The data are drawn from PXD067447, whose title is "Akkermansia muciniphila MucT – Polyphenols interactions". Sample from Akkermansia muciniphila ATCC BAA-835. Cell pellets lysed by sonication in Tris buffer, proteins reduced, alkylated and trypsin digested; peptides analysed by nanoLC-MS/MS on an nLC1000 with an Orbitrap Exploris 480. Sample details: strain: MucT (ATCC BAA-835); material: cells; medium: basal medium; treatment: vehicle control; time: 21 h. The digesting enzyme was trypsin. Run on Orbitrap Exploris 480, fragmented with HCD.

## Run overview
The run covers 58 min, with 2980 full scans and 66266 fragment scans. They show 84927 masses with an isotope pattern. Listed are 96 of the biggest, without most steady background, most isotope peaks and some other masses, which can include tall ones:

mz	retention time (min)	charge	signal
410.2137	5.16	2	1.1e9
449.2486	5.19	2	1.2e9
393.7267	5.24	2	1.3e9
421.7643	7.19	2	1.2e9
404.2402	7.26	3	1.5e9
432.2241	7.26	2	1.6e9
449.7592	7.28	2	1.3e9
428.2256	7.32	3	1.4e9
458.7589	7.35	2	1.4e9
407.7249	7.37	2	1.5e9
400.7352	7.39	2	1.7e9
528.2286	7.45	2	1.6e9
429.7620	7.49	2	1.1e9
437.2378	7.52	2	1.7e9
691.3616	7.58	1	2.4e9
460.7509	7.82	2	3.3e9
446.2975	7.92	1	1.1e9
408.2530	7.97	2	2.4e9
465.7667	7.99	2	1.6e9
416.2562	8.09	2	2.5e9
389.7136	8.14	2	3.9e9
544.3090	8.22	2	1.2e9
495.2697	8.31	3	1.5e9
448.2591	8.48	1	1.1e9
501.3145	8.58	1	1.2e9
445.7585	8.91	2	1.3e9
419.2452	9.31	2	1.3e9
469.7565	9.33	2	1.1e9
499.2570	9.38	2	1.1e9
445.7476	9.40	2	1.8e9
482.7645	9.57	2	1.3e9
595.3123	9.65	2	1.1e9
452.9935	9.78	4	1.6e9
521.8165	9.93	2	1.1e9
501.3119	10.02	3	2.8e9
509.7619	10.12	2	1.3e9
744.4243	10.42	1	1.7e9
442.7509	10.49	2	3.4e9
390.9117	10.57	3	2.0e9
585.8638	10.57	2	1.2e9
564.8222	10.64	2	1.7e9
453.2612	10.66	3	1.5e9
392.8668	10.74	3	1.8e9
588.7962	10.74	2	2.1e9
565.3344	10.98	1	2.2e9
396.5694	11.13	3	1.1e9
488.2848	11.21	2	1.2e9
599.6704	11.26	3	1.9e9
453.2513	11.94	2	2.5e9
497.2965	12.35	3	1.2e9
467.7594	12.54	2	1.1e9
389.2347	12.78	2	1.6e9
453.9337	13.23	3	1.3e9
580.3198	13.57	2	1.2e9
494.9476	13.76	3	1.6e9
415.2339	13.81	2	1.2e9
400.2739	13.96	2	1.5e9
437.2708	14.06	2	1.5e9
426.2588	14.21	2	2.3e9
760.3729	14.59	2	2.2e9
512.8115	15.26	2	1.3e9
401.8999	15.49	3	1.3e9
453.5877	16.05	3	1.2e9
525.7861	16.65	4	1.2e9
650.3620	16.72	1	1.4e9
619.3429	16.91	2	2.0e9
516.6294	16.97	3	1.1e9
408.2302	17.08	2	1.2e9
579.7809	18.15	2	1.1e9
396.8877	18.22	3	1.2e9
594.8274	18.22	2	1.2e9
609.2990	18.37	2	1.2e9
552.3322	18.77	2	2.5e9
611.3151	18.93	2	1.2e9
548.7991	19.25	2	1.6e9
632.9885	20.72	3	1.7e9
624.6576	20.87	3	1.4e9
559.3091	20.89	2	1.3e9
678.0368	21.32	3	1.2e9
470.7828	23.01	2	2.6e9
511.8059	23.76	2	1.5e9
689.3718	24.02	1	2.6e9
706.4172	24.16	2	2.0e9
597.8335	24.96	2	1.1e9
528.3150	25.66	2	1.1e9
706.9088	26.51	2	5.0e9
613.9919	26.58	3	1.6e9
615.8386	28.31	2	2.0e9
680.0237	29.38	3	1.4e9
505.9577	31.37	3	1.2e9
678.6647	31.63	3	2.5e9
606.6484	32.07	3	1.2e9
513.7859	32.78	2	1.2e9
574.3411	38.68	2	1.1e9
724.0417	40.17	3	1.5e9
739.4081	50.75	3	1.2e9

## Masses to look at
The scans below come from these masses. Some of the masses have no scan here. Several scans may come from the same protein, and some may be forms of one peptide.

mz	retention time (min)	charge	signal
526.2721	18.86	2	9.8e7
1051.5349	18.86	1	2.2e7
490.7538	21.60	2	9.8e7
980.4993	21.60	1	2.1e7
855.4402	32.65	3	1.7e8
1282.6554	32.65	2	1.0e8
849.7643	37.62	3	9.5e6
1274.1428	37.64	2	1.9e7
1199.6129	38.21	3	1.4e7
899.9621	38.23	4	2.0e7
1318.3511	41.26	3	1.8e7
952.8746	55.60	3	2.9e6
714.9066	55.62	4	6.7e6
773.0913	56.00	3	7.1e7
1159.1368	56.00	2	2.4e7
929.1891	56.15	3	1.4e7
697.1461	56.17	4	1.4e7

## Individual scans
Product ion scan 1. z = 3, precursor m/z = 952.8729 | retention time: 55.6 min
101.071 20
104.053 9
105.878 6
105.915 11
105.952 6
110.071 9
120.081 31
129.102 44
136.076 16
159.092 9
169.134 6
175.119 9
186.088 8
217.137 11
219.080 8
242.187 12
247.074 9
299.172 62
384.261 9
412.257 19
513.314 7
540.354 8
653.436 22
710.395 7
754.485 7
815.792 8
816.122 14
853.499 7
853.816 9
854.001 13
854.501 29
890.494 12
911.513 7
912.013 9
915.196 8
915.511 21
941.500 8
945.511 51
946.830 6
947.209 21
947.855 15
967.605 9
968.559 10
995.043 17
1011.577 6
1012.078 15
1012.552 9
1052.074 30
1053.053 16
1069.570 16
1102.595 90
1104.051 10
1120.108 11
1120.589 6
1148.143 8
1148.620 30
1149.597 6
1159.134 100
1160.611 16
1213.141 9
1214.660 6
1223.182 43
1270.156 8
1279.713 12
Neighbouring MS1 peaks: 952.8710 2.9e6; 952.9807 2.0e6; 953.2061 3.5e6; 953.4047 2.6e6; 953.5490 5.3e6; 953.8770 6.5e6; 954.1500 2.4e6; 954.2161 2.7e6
Labelled peaks:
y1 +R	175.119
y12^2	710.395
y16^2	945.511
y17^2 +V	995.043
y18^2 +N	1052.074
y19^2 +T	1102.595
y20^2 +L	1159.134
y21^2 +K	1223.182
y22^2 +L	1279.713
b3 +IGQ	299.172
b4 +L	412.257
b5 +K	540.354
b6 +L	653.436
b7 +T	754.485
b9 +NV	967.605
y21-NH3^2	1214.660
b17-NH3^2	968.559
a4	384.261
precursor-NH3^3	947.209
int. GQ	186.088
int. LK	242.187
imm(Q)	101.071
imm(M)	104.053
imm(F)	120.081
Best candidate: IGQLKLTNVPMLEVLRFIC[Propionamide]SNAGLR, probability 30%

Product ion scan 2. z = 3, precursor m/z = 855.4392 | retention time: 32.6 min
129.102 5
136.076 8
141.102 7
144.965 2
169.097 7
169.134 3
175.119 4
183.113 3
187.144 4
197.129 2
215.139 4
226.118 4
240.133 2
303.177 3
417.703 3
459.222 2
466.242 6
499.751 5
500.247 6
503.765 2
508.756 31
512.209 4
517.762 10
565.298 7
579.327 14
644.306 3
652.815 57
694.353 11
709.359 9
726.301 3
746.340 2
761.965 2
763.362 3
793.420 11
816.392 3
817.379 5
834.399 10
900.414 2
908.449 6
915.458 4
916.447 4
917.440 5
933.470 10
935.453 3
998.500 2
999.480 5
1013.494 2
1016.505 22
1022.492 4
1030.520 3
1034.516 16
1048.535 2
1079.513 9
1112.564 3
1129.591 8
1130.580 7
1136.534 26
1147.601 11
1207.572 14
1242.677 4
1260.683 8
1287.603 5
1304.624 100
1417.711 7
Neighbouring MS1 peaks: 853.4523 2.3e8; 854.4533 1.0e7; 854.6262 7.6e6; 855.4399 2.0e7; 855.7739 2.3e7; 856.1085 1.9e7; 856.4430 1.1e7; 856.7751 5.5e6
Labelled peaks:
y1 +R	175.119
y2 +Q	303.177
y3 +Y	466.242
y4 +L	579.327
y5 +D	694.353
y6 +V	793.420
y7 +D	908.449
y8 +N	1022.492
y9 +G	1079.513
y10 +G	1136.534
y11 +A	1207.572
y12 +P	1304.624
y12^2	652.815
y13 +L	1417.711
y13^2	709.359
b6	763.362
b7 +A	834.399
b7^2	417.703
b8 +V	933.470
b9 +T	1034.516
b9^2	517.762
b10 +I	1147.601
b11 +L	1260.683
y12-NH3	1287.603
y12-NH3^2	644.306
b2-NH3	240.133
b6-NH3	746.340
b7-H2O	816.392
b7-NH3	817.379
b8-H2O	915.458
b8-NH3	916.447
b9-H2O	1016.505
b9-H2O^2	508.756
b10-H2O	1129.591
b10-NH3	1130.580
b10-H2O^2	565.298
b11-H2O	1242.677
int. PA-CO	141.102
int. PA	169.097
int. TI-CO	187.144
int. TI-H2O	197.129
int. TI	215.139
int. PAG	226.118
int. PAGGND	512.209
imm(Y)	136.076
Best candidate: QKVEDYAVTILPAGGNDVDLYQR, probability 99%

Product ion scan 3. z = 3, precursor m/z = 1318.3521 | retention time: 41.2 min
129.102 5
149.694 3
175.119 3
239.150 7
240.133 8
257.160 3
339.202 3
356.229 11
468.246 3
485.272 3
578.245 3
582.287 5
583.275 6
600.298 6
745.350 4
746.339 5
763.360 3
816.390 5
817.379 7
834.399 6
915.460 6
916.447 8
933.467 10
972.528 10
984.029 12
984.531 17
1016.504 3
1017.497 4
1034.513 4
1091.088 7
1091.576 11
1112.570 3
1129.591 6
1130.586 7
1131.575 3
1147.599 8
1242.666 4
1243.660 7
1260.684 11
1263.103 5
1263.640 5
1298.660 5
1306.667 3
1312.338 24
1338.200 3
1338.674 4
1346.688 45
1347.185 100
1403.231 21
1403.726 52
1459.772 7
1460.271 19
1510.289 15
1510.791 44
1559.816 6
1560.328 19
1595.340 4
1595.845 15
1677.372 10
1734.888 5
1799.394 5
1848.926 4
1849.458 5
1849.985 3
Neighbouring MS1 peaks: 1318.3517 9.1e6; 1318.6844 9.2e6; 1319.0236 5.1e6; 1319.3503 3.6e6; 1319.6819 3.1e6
Labelled peaks:
y1 +R	175.119
y9	972.528
y17^2	984.029
y19^2 +VD	1091.088
y23^2	1263.103
y24^2 +A	1298.660
y25^2 +P	1347.185
y26^2 +L	1403.726
y27^2 +I	1460.271
y28^2 +T	1510.791
y29^2 +V	1560.328
y30^2 +A	1595.845
y31^2 +Y	1677.372
y32^2 +D	1734.888
y33^2 +E	1799.394
y34^2 +V	1848.926
b2 +QK	257.160
b3 +V	356.229
b4 +E	485.272
b5 +D	600.298
b6 +Y	763.360
b7 +A	834.399
b8 +V	933.467
b9 +T	1034.513
b10 +I	1147.599
b11 +L	1260.684
y25-NH3^2	1338.674
b2-H2O	239.150
b2-NH3	240.133
b3-NH3	339.202
b4-NH3	468.246
b5-H2O	582.287
b5-NH3	583.275
b6-H2O	745.350
b6-NH3	746.339
b7-H2O	816.390
b7-NH3	817.379
b8-H2O	915.460
b8-NH3	916.447
b9-H2O	1016.504
b9-NH3	1017.497
b10-H2O	1129.591
b10-NH3	1130.586
b11-H2O	1242.666
b11-NH3	1243.660
precursor-H2O^3	1312.338
y17^2 isotope	984.531
Best candidate: QKVEDYAVTILPAGGN[Deamidated]DVDLYQRTFSVPPGFQSALR, probability 40%; alternatively QKVEDYAVTILPAGGNDVDLYQRTFSVPPGFQSALR as its M+1 isotope, probability 15%; alternatively QKVEDYAVTILPAGGNDVDLYQ[Deamidated]RTFSVPPGFQSALR, probability 15%

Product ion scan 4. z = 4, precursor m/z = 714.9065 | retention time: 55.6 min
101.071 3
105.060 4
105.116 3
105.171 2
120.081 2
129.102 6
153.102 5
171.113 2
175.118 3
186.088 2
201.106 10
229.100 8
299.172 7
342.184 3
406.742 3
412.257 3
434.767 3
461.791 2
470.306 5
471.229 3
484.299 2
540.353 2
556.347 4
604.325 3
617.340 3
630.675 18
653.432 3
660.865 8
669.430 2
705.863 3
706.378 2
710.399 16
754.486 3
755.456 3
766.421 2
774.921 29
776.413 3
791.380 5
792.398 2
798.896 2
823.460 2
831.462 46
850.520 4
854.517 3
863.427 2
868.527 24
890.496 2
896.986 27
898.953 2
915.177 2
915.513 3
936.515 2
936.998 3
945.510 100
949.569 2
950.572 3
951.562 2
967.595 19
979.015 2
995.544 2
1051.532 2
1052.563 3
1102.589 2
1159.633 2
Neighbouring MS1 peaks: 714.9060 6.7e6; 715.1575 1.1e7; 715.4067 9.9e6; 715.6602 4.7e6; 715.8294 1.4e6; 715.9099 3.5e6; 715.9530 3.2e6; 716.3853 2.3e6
Labelled peaks:
y1 +R	175.118
y6	617.340
y7 +C[Propionamide]	791.380
y9 +FI	1051.532
y10^2 +R	604.325
y11^2 +L	660.865
y12^2 +V	710.399
y13^2 +E	774.921
y14^2 +L	831.462
y15^2 +M	896.986
y16^2 +P	945.510
y16^3	630.675
y19^2 +TNV	1102.589
y24^3	915.177
b2 +IG	171.113
b3 +Q	299.172
b4 +L	412.257
b5 +K	540.353
b6 +L	653.432
b7 +T	754.486
b8 +N	868.527
b8^2	434.767
b9 +V	967.595
b9^2	484.299
y16-NH3^2	936.998
b2-H2O	153.102
b8-H2O	850.520
b9-NH3	950.572
int. GQ	186.088
int. PM-CO	201.106
int. PM	229.100
int. PML	342.184
int. PMLE	471.229
imm(Q)	101.071
imm(F)	120.081
y24^3 isotope	915.513
Best candidate: IGQLKLTNVPMLEVLRFIC[Propionamide]SNAGLR, probability 90%

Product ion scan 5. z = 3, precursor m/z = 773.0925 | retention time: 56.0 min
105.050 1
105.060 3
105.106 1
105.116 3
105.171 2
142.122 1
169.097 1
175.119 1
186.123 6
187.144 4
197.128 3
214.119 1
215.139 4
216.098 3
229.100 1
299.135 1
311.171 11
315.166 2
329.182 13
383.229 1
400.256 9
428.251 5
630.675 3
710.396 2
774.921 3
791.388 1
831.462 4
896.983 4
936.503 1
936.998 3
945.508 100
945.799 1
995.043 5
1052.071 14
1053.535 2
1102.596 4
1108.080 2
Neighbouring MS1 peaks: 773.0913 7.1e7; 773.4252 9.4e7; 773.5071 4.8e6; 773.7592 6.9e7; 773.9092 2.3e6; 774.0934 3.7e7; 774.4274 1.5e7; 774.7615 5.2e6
Compared with scan 4, the neutral mass is about 539.34 Da lighter. Recurring here: that scan's y1, y7, y12^2, y13^2, y14^2, y15^2, y16^2 and y19^2. Moved by the same mass: scan 4's b7 to 215.139 (b2 here), b8 to 329.182 (b3 here), b9 to 428.251 (b4 here).
Labelled peaks:
y1 +R	175.119
y7	791.388
y12^2	710.396
y13^2 +E	774.921
y14^2 +L	831.462
y15^2 +M	896.983
y16^2 +P	945.508
y17^2 +V	995.043
y18^2 +N	1052.071
y19^2 +T	1102.596
b2 +LT	215.139
b3 +N	329.182
b4 +V	428.251
y16-H2O^2	936.503
y16-NH3^2	936.998
b2-H2O	197.128
b3-H2O	311.171
a2	187.144
a4	400.256
int. NV-CO	186.123
int. NV	214.119
int. TN	216.098
int. PM	229.100
int. TNV	315.166
Best candidate: LTNVPMLEVLRFIC[Propionamide]SNAGLR, probability 65%

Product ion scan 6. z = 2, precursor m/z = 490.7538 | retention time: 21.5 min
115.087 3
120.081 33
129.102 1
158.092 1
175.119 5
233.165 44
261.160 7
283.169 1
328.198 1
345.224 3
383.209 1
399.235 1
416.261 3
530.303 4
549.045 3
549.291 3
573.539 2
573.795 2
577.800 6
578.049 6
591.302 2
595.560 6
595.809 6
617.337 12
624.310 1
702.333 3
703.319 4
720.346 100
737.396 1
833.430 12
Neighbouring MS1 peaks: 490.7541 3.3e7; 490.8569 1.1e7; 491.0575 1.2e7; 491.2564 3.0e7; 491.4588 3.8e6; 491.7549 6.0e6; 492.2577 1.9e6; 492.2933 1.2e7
Labelled peaks:
y1 +R	175.119
y3 +GL	345.224
y4 +A	416.261
y5 +N	530.303
y6 +S	617.337
y7 +C	720.346
y8 +I	833.430
b2 +FI	261.160
y1-NH3	158.092
y3-NH3	328.198
y4-NH3	399.235
y7-H2O	702.333
y7-NH3	703.319
a2	233.165
imm(F)	120.081
Best candidate: FICSNAGLR, probability 99%

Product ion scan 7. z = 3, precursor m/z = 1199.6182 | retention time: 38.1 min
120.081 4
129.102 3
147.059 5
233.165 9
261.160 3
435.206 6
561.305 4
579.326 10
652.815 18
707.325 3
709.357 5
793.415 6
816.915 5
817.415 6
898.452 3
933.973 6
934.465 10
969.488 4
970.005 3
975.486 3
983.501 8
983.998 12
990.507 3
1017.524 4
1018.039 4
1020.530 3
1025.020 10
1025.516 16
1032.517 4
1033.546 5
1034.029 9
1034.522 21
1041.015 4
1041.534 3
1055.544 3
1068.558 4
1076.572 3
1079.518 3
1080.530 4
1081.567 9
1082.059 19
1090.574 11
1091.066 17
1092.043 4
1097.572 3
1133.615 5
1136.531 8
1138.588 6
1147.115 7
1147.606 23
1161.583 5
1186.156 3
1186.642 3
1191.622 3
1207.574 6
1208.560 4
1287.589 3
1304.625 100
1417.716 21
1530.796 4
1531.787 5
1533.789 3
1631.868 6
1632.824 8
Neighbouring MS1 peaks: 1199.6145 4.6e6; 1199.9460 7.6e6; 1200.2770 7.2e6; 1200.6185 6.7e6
Against scan 2, the neutral mass is about 1032.54 Da heavier. The peaks in common include that scan's y6, y9, y10, y11, y12, y12^2, y13 and y13^2. Moved by the same mass, divided by the ion's charge: scan 2's b7^2 to 933.973 (b16^2 here), b9^2 to 1034.029 (b18^2 here).
Labelled peaks:
y4	579.326
y6 +VD	793.415
y9 +GND	1079.518
y10 +G	1136.531
y11 +A	1207.574
y12 +P	1304.625
y12^2	652.815
y13 +L	1417.716
y13^2	709.357
y14 +I	1530.796
y15 +T	1631.868
b2 +FI	261.160
b3 +C[Propionamide]	435.206
b6 +SNA	707.325
b10	1161.583
b14	1632.824
b14^2	816.915
b15^2 +Y	898.452
b16^2 +A	933.973
b17^2 +V	983.501
b18^2 +T	1034.029
b19^2 +I	1090.574
b20^2 +L	1147.115
y12-NH3	1287.589
b18-H2O^2	1025.020
b18-NH3^2	1025.516
b19-H2O^2	1081.567
b19-NH3^2	1082.059
b20-NH3^2	1138.588
b21-H2O^2	1186.642
a2	233.165
imm(F)	120.081
b14^2 isotope	817.415
b17^2 isotope	983.998
b18^2 isotope	1034.522
y9 isotope	1080.530
y14 isotope	1531.787
Best candidate: FIC[Propionamide]SNAGLRQKVEDYAVTILPAGGNDVDLYQR, probability 90%

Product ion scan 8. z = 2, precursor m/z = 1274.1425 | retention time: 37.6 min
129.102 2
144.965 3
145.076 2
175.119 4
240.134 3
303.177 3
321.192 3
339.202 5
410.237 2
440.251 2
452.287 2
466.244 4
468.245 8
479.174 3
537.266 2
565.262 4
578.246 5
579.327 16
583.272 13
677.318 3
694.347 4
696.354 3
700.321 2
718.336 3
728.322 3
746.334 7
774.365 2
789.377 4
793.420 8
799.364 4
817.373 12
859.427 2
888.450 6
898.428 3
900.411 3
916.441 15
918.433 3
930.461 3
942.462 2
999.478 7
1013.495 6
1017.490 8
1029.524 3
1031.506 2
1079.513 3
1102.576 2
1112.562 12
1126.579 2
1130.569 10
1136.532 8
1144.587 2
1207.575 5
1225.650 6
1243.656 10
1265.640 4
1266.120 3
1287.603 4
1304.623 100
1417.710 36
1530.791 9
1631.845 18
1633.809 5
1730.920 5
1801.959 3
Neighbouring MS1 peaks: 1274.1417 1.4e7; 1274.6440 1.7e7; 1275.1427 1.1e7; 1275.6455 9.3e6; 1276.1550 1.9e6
Compared with scan 2, this peptide measures about 17.03 Da lighter. Recurring here: scan 2's y4, y5, y6, y9, y10, y11, y12 and y13. Moved by the same mass: that scan's b6 to 746.334, b7 to 817.373, b8 to 916.441, b9 to 1017.490, b10 to 1130.569.
Labelled peaks:
y1 +R	175.119
y2 +Q	303.177
y3 +Y	466.244
y4 +L	579.327
y5 +D	694.347
y6 +V	793.420
y9 +GND	1079.513
y10 +G	1136.532
y11 +A	1207.575
y12 +P	1304.623
y13 +L	1417.710
y14 +I	1530.791
y15 +T	1631.845
y16 +V	1730.920
y17 +A	1801.959
b2 +[Gln->pyro-Glu]-QK	240.134
b3 +V	339.202
b4 +E	468.245
b5 +D	583.272
b6 +Y	746.334
b7 +A	817.373
b8 +V	916.441
b9 +T	1017.490
b10 +I	1130.569
b11 +L	1243.656
y12-NH3	1287.603
y19-H2O^2	1031.506
b3-H2O	321.192
b5-H2O	565.262
b6-H2O	728.322
b7-H2O	799.364
b8-H2O	898.428
b9-H2O	999.478
b10-H2O	1112.562
b11-H2O	1225.650
a4	440.251
a6	718.336
a7	789.377
a8	888.450
a10	1102.576
int. EDYA	479.174
Best candidate: [Gln->pyro-Glu]-QKVEDYAVTILPAGGNDVDLYQR, probability 99%

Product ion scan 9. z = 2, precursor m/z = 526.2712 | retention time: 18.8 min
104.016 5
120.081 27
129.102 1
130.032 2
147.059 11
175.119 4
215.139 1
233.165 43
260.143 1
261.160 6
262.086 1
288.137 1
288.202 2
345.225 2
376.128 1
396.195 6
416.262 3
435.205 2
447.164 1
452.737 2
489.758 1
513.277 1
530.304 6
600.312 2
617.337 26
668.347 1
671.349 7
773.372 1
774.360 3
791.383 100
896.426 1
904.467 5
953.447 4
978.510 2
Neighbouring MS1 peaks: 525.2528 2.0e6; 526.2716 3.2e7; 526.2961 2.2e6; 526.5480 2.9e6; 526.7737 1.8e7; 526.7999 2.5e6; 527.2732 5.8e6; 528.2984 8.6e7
Compared with scan 6, this peptide measures about 71.03 Da heavier. Recurring here: scan 6's b2, y1, y3, y4, y5 and y6. Moved by the same mass: scan 6's y7 to 791.383, y8 to 904.467.
Labelled peaks:
y1 +R	175.119
y2 +L	288.202
y3 +G	345.225
y4 +A	416.262
y5 +N	530.304
y6 +S	617.337
y7 +C[Propionamide]	791.383
y7^2	396.195
y8 +I	904.467
y8^2	452.737
b2 +FI	261.160
b3 +C[Propionamide]	435.205
y5-NH3	513.277
y6-NH3	600.312
y7-H2O	773.372
y7-NH3	774.360
a2	233.165
int. IC[Propionamide]-CO	260.143
int. C[Propionamide]S	262.086
int. IC[Propionamide]	288.137
int. C[Propionamide]SN	376.128
int. C[Propionamide]SNA	447.164
imm(F)	120.081
Best candidate: FIC[Propionamide]SNAGLR, probability 90%

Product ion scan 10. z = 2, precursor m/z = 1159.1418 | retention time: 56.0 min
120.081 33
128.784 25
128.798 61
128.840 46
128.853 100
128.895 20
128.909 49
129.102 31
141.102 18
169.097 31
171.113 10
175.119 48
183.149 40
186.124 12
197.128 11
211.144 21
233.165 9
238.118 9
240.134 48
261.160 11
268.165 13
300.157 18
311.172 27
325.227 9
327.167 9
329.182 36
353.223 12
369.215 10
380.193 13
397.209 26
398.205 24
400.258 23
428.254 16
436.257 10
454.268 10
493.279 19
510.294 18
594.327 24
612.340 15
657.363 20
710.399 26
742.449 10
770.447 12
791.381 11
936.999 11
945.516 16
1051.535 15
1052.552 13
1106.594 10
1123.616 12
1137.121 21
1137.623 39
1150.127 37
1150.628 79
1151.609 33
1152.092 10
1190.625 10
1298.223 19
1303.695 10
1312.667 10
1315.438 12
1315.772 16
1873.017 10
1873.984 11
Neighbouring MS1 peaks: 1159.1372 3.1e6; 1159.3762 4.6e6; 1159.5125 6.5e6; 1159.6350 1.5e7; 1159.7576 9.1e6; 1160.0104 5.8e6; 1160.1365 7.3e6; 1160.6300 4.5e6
Labelled peaks:
y1 +R	175.119
y7	791.381
y9 +FI	1051.535
y12^2 +VLR	710.399
y16^2	945.516
b3 +LTN	329.182
b4 +V	428.254
y11-NH3	1303.695
y16-NH3^2	936.999
b2-H2O	197.128
b3-H2O	311.172
a4	400.258
precursor-H2O^2	1150.127
precursor-NH3^2	1150.628
imm(F)	120.081
Best candidate: LTNVPMLEVLRFIC[Propionamide]SNAGLR, probability 35%

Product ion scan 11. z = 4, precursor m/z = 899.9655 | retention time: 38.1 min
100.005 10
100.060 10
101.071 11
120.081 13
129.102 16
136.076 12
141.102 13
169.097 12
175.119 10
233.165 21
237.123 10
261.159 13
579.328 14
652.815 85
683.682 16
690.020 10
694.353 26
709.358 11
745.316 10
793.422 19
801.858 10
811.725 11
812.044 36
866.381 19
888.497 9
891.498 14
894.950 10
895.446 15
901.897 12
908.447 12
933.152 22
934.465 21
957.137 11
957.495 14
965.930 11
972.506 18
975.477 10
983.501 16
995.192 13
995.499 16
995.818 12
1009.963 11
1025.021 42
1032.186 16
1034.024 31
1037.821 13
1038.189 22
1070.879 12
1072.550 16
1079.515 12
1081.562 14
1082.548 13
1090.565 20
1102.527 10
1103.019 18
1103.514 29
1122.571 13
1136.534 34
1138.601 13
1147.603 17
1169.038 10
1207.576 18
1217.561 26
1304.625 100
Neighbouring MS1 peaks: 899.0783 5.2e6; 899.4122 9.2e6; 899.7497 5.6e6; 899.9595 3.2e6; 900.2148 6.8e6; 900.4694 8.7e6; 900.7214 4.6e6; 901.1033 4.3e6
Labelled peaks:
y1 +R	175.119
y4 +LYQ	579.328
y5 +D	694.353
y6 +V	793.422
y7 +D	908.447
y9 +GN	1079.515
y10 +G	1136.534
y11 +A	1207.576
y12 +P	1304.625
y12^2	652.815
y13^2 +L	709.358
b2 +FI	261.159
b17^2	983.501
b18^2 +T	1034.024
b19^2 +I	1090.565
b18-H2O^2	1025.021
b19-H2O^2	1081.562
b20-NH3^2	1138.601
a2	233.165
int. PA-CO	141.102
int. PA	169.097
imm(Q)	101.071
imm(F)	120.081
imm(Y)	136.076
Best candidate: FIC[Propionamide]SNAGLRQKVEDYAVTILPAGGNDVDLYQR, probability 35%

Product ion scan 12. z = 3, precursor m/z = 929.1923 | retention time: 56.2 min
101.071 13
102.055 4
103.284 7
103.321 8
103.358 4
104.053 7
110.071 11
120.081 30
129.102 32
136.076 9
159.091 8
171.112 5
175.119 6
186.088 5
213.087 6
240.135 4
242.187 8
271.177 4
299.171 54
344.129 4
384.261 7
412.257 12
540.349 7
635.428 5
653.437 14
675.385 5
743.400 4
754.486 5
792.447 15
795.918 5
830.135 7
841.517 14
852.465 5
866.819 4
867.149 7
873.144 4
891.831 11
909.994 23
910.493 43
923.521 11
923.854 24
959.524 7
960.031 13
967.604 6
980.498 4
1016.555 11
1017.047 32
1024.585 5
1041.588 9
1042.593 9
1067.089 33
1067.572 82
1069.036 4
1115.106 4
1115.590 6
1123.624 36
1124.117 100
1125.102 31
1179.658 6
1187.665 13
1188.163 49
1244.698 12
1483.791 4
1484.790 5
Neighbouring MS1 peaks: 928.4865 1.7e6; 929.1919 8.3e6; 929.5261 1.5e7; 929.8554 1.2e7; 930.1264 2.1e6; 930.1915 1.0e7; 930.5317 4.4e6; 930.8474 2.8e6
Relative to scan 4, the neutral mass is about 71.04 Da lighter. Shared peaks include scan 4's b2, b3, b4, b5, b6, b7, b9 and y1. Shifted by that mass, divided by the ion's charge: that scan's y9 to 980.498, y16^2 to 909.994, y19^2 to 1067.089.
Labelled peaks:
y1 +R	175.119
y9	980.498
y16^2	909.994
y17^2 +V	959.524
y18^2 +N	1016.555
y19^2 +T	1067.089
y20^2 +L	1123.624
y21^2 +K	1187.665
b2 +IG	171.112
b3 +Q	299.171
b4 +L	412.257
b5 +K	540.349
b6 +L	653.437
b7 +T	754.486
b9 +NV	967.604
y15-H2O^2	852.465
y20-NH3^2	1115.106
b6-H2O	635.428
a3	271.177
a4	384.261
precursor-NH3^3	923.521
imm(Q)	101.071
imm(E)	102.055
imm(M)	104.053
imm(F)	120.081
y16^2 isotope	910.493
precursor-NH3^3 isotope	923.854
y17^2 isotope	960.031
Best candidate: IGQLKLTNVPMLEVLRFICSNAGLR, probability 90%

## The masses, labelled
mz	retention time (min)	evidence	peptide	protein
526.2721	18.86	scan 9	FIC[Propionamide]SNAGLR	Type II and III secretion system protein (B2UR39)
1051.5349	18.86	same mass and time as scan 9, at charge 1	FIC[Propionamide]SNAGLR	Type II and III secretion system protein (B2UR39)
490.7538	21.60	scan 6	FICSNAGLR	Type II and III secretion system protein (B2UR39)
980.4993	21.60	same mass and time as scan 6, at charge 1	FICSNAGLR	Type II and III secretion system protein (B2UR39)
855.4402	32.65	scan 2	QKVEDYAVTILPAGGNDVDLYQR	Type II and III secretion system protein (B2UR39)
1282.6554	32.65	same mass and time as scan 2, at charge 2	QKVEDYAVTILPAGGNDVDLYQR	Type II and III secretion system protein (B2UR39)
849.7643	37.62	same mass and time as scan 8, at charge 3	[Gln->pyro-Glu]-QKVEDYAVTILPAGGNDVDLYQR	Type II and III secretion system protein (B2UR39)
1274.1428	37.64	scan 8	[Gln->pyro-Glu]-QKVEDYAVTILPAGGNDVDLYQR	Type II and III secretion system protein (B2UR39)
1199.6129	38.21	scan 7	FIC[Propionamide]SNAGLRQKVEDYAVTILPAGGNDVDLYQR	Type II and III secretion system protein (B2UR39)
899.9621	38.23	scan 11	FIC[Propionamide]SNAGLRQKVEDYAVTILPAGGNDVDLYQR (only a guess)	Type II and III secretion system protein (B2UR39), if the peptide is right
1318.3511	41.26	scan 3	QKVEDYAVTILPAGGN[Deamidated]DVDLYQRTFSVPPGFQSALR (only a guess)	Type II and III secretion system protein (B2UR39), if the peptide is right
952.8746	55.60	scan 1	IGQLKLTNVPMLEVLRFIC[Propionamide]SNAGLR (only a guess)	Type II and III secretion system protein (B2UR39), if the peptide is right
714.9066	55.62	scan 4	IGQLKLTNVPMLEVLRFIC[Propionamide]SNAGLR	Type II and III secretion system protein (B2UR39)
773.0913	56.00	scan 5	LTNVPMLEVLRFIC[Propionamide]SNAGLR (uncertain)	Type II and III secretion system protein (B2UR39), if the peptide is right
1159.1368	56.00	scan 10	LTNVPMLEVLRFIC[Propionamide]SNAGLR (only a guess)	Type II and III secretion system protein (B2UR39), if the peptide is right
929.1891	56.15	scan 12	IGQLKLTNVPMLEVLRFICSNAGLR	Type II and III secretion system protein (B2UR39)
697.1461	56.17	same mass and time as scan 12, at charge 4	IGQLKLTNVPMLEVLRFICSNAGLR	Type II and III secretion system protein (B2UR39)

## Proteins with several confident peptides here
- Scans 2, 4, 6, 7, 8, 9 and 12: 4 peptides of Type II and III secretion system protein (Amuc_1098, B2UR39). These scans cover residues 377-424 of its 907 residues. Scans 1, 3, 5, 10 and 11 may belong here too.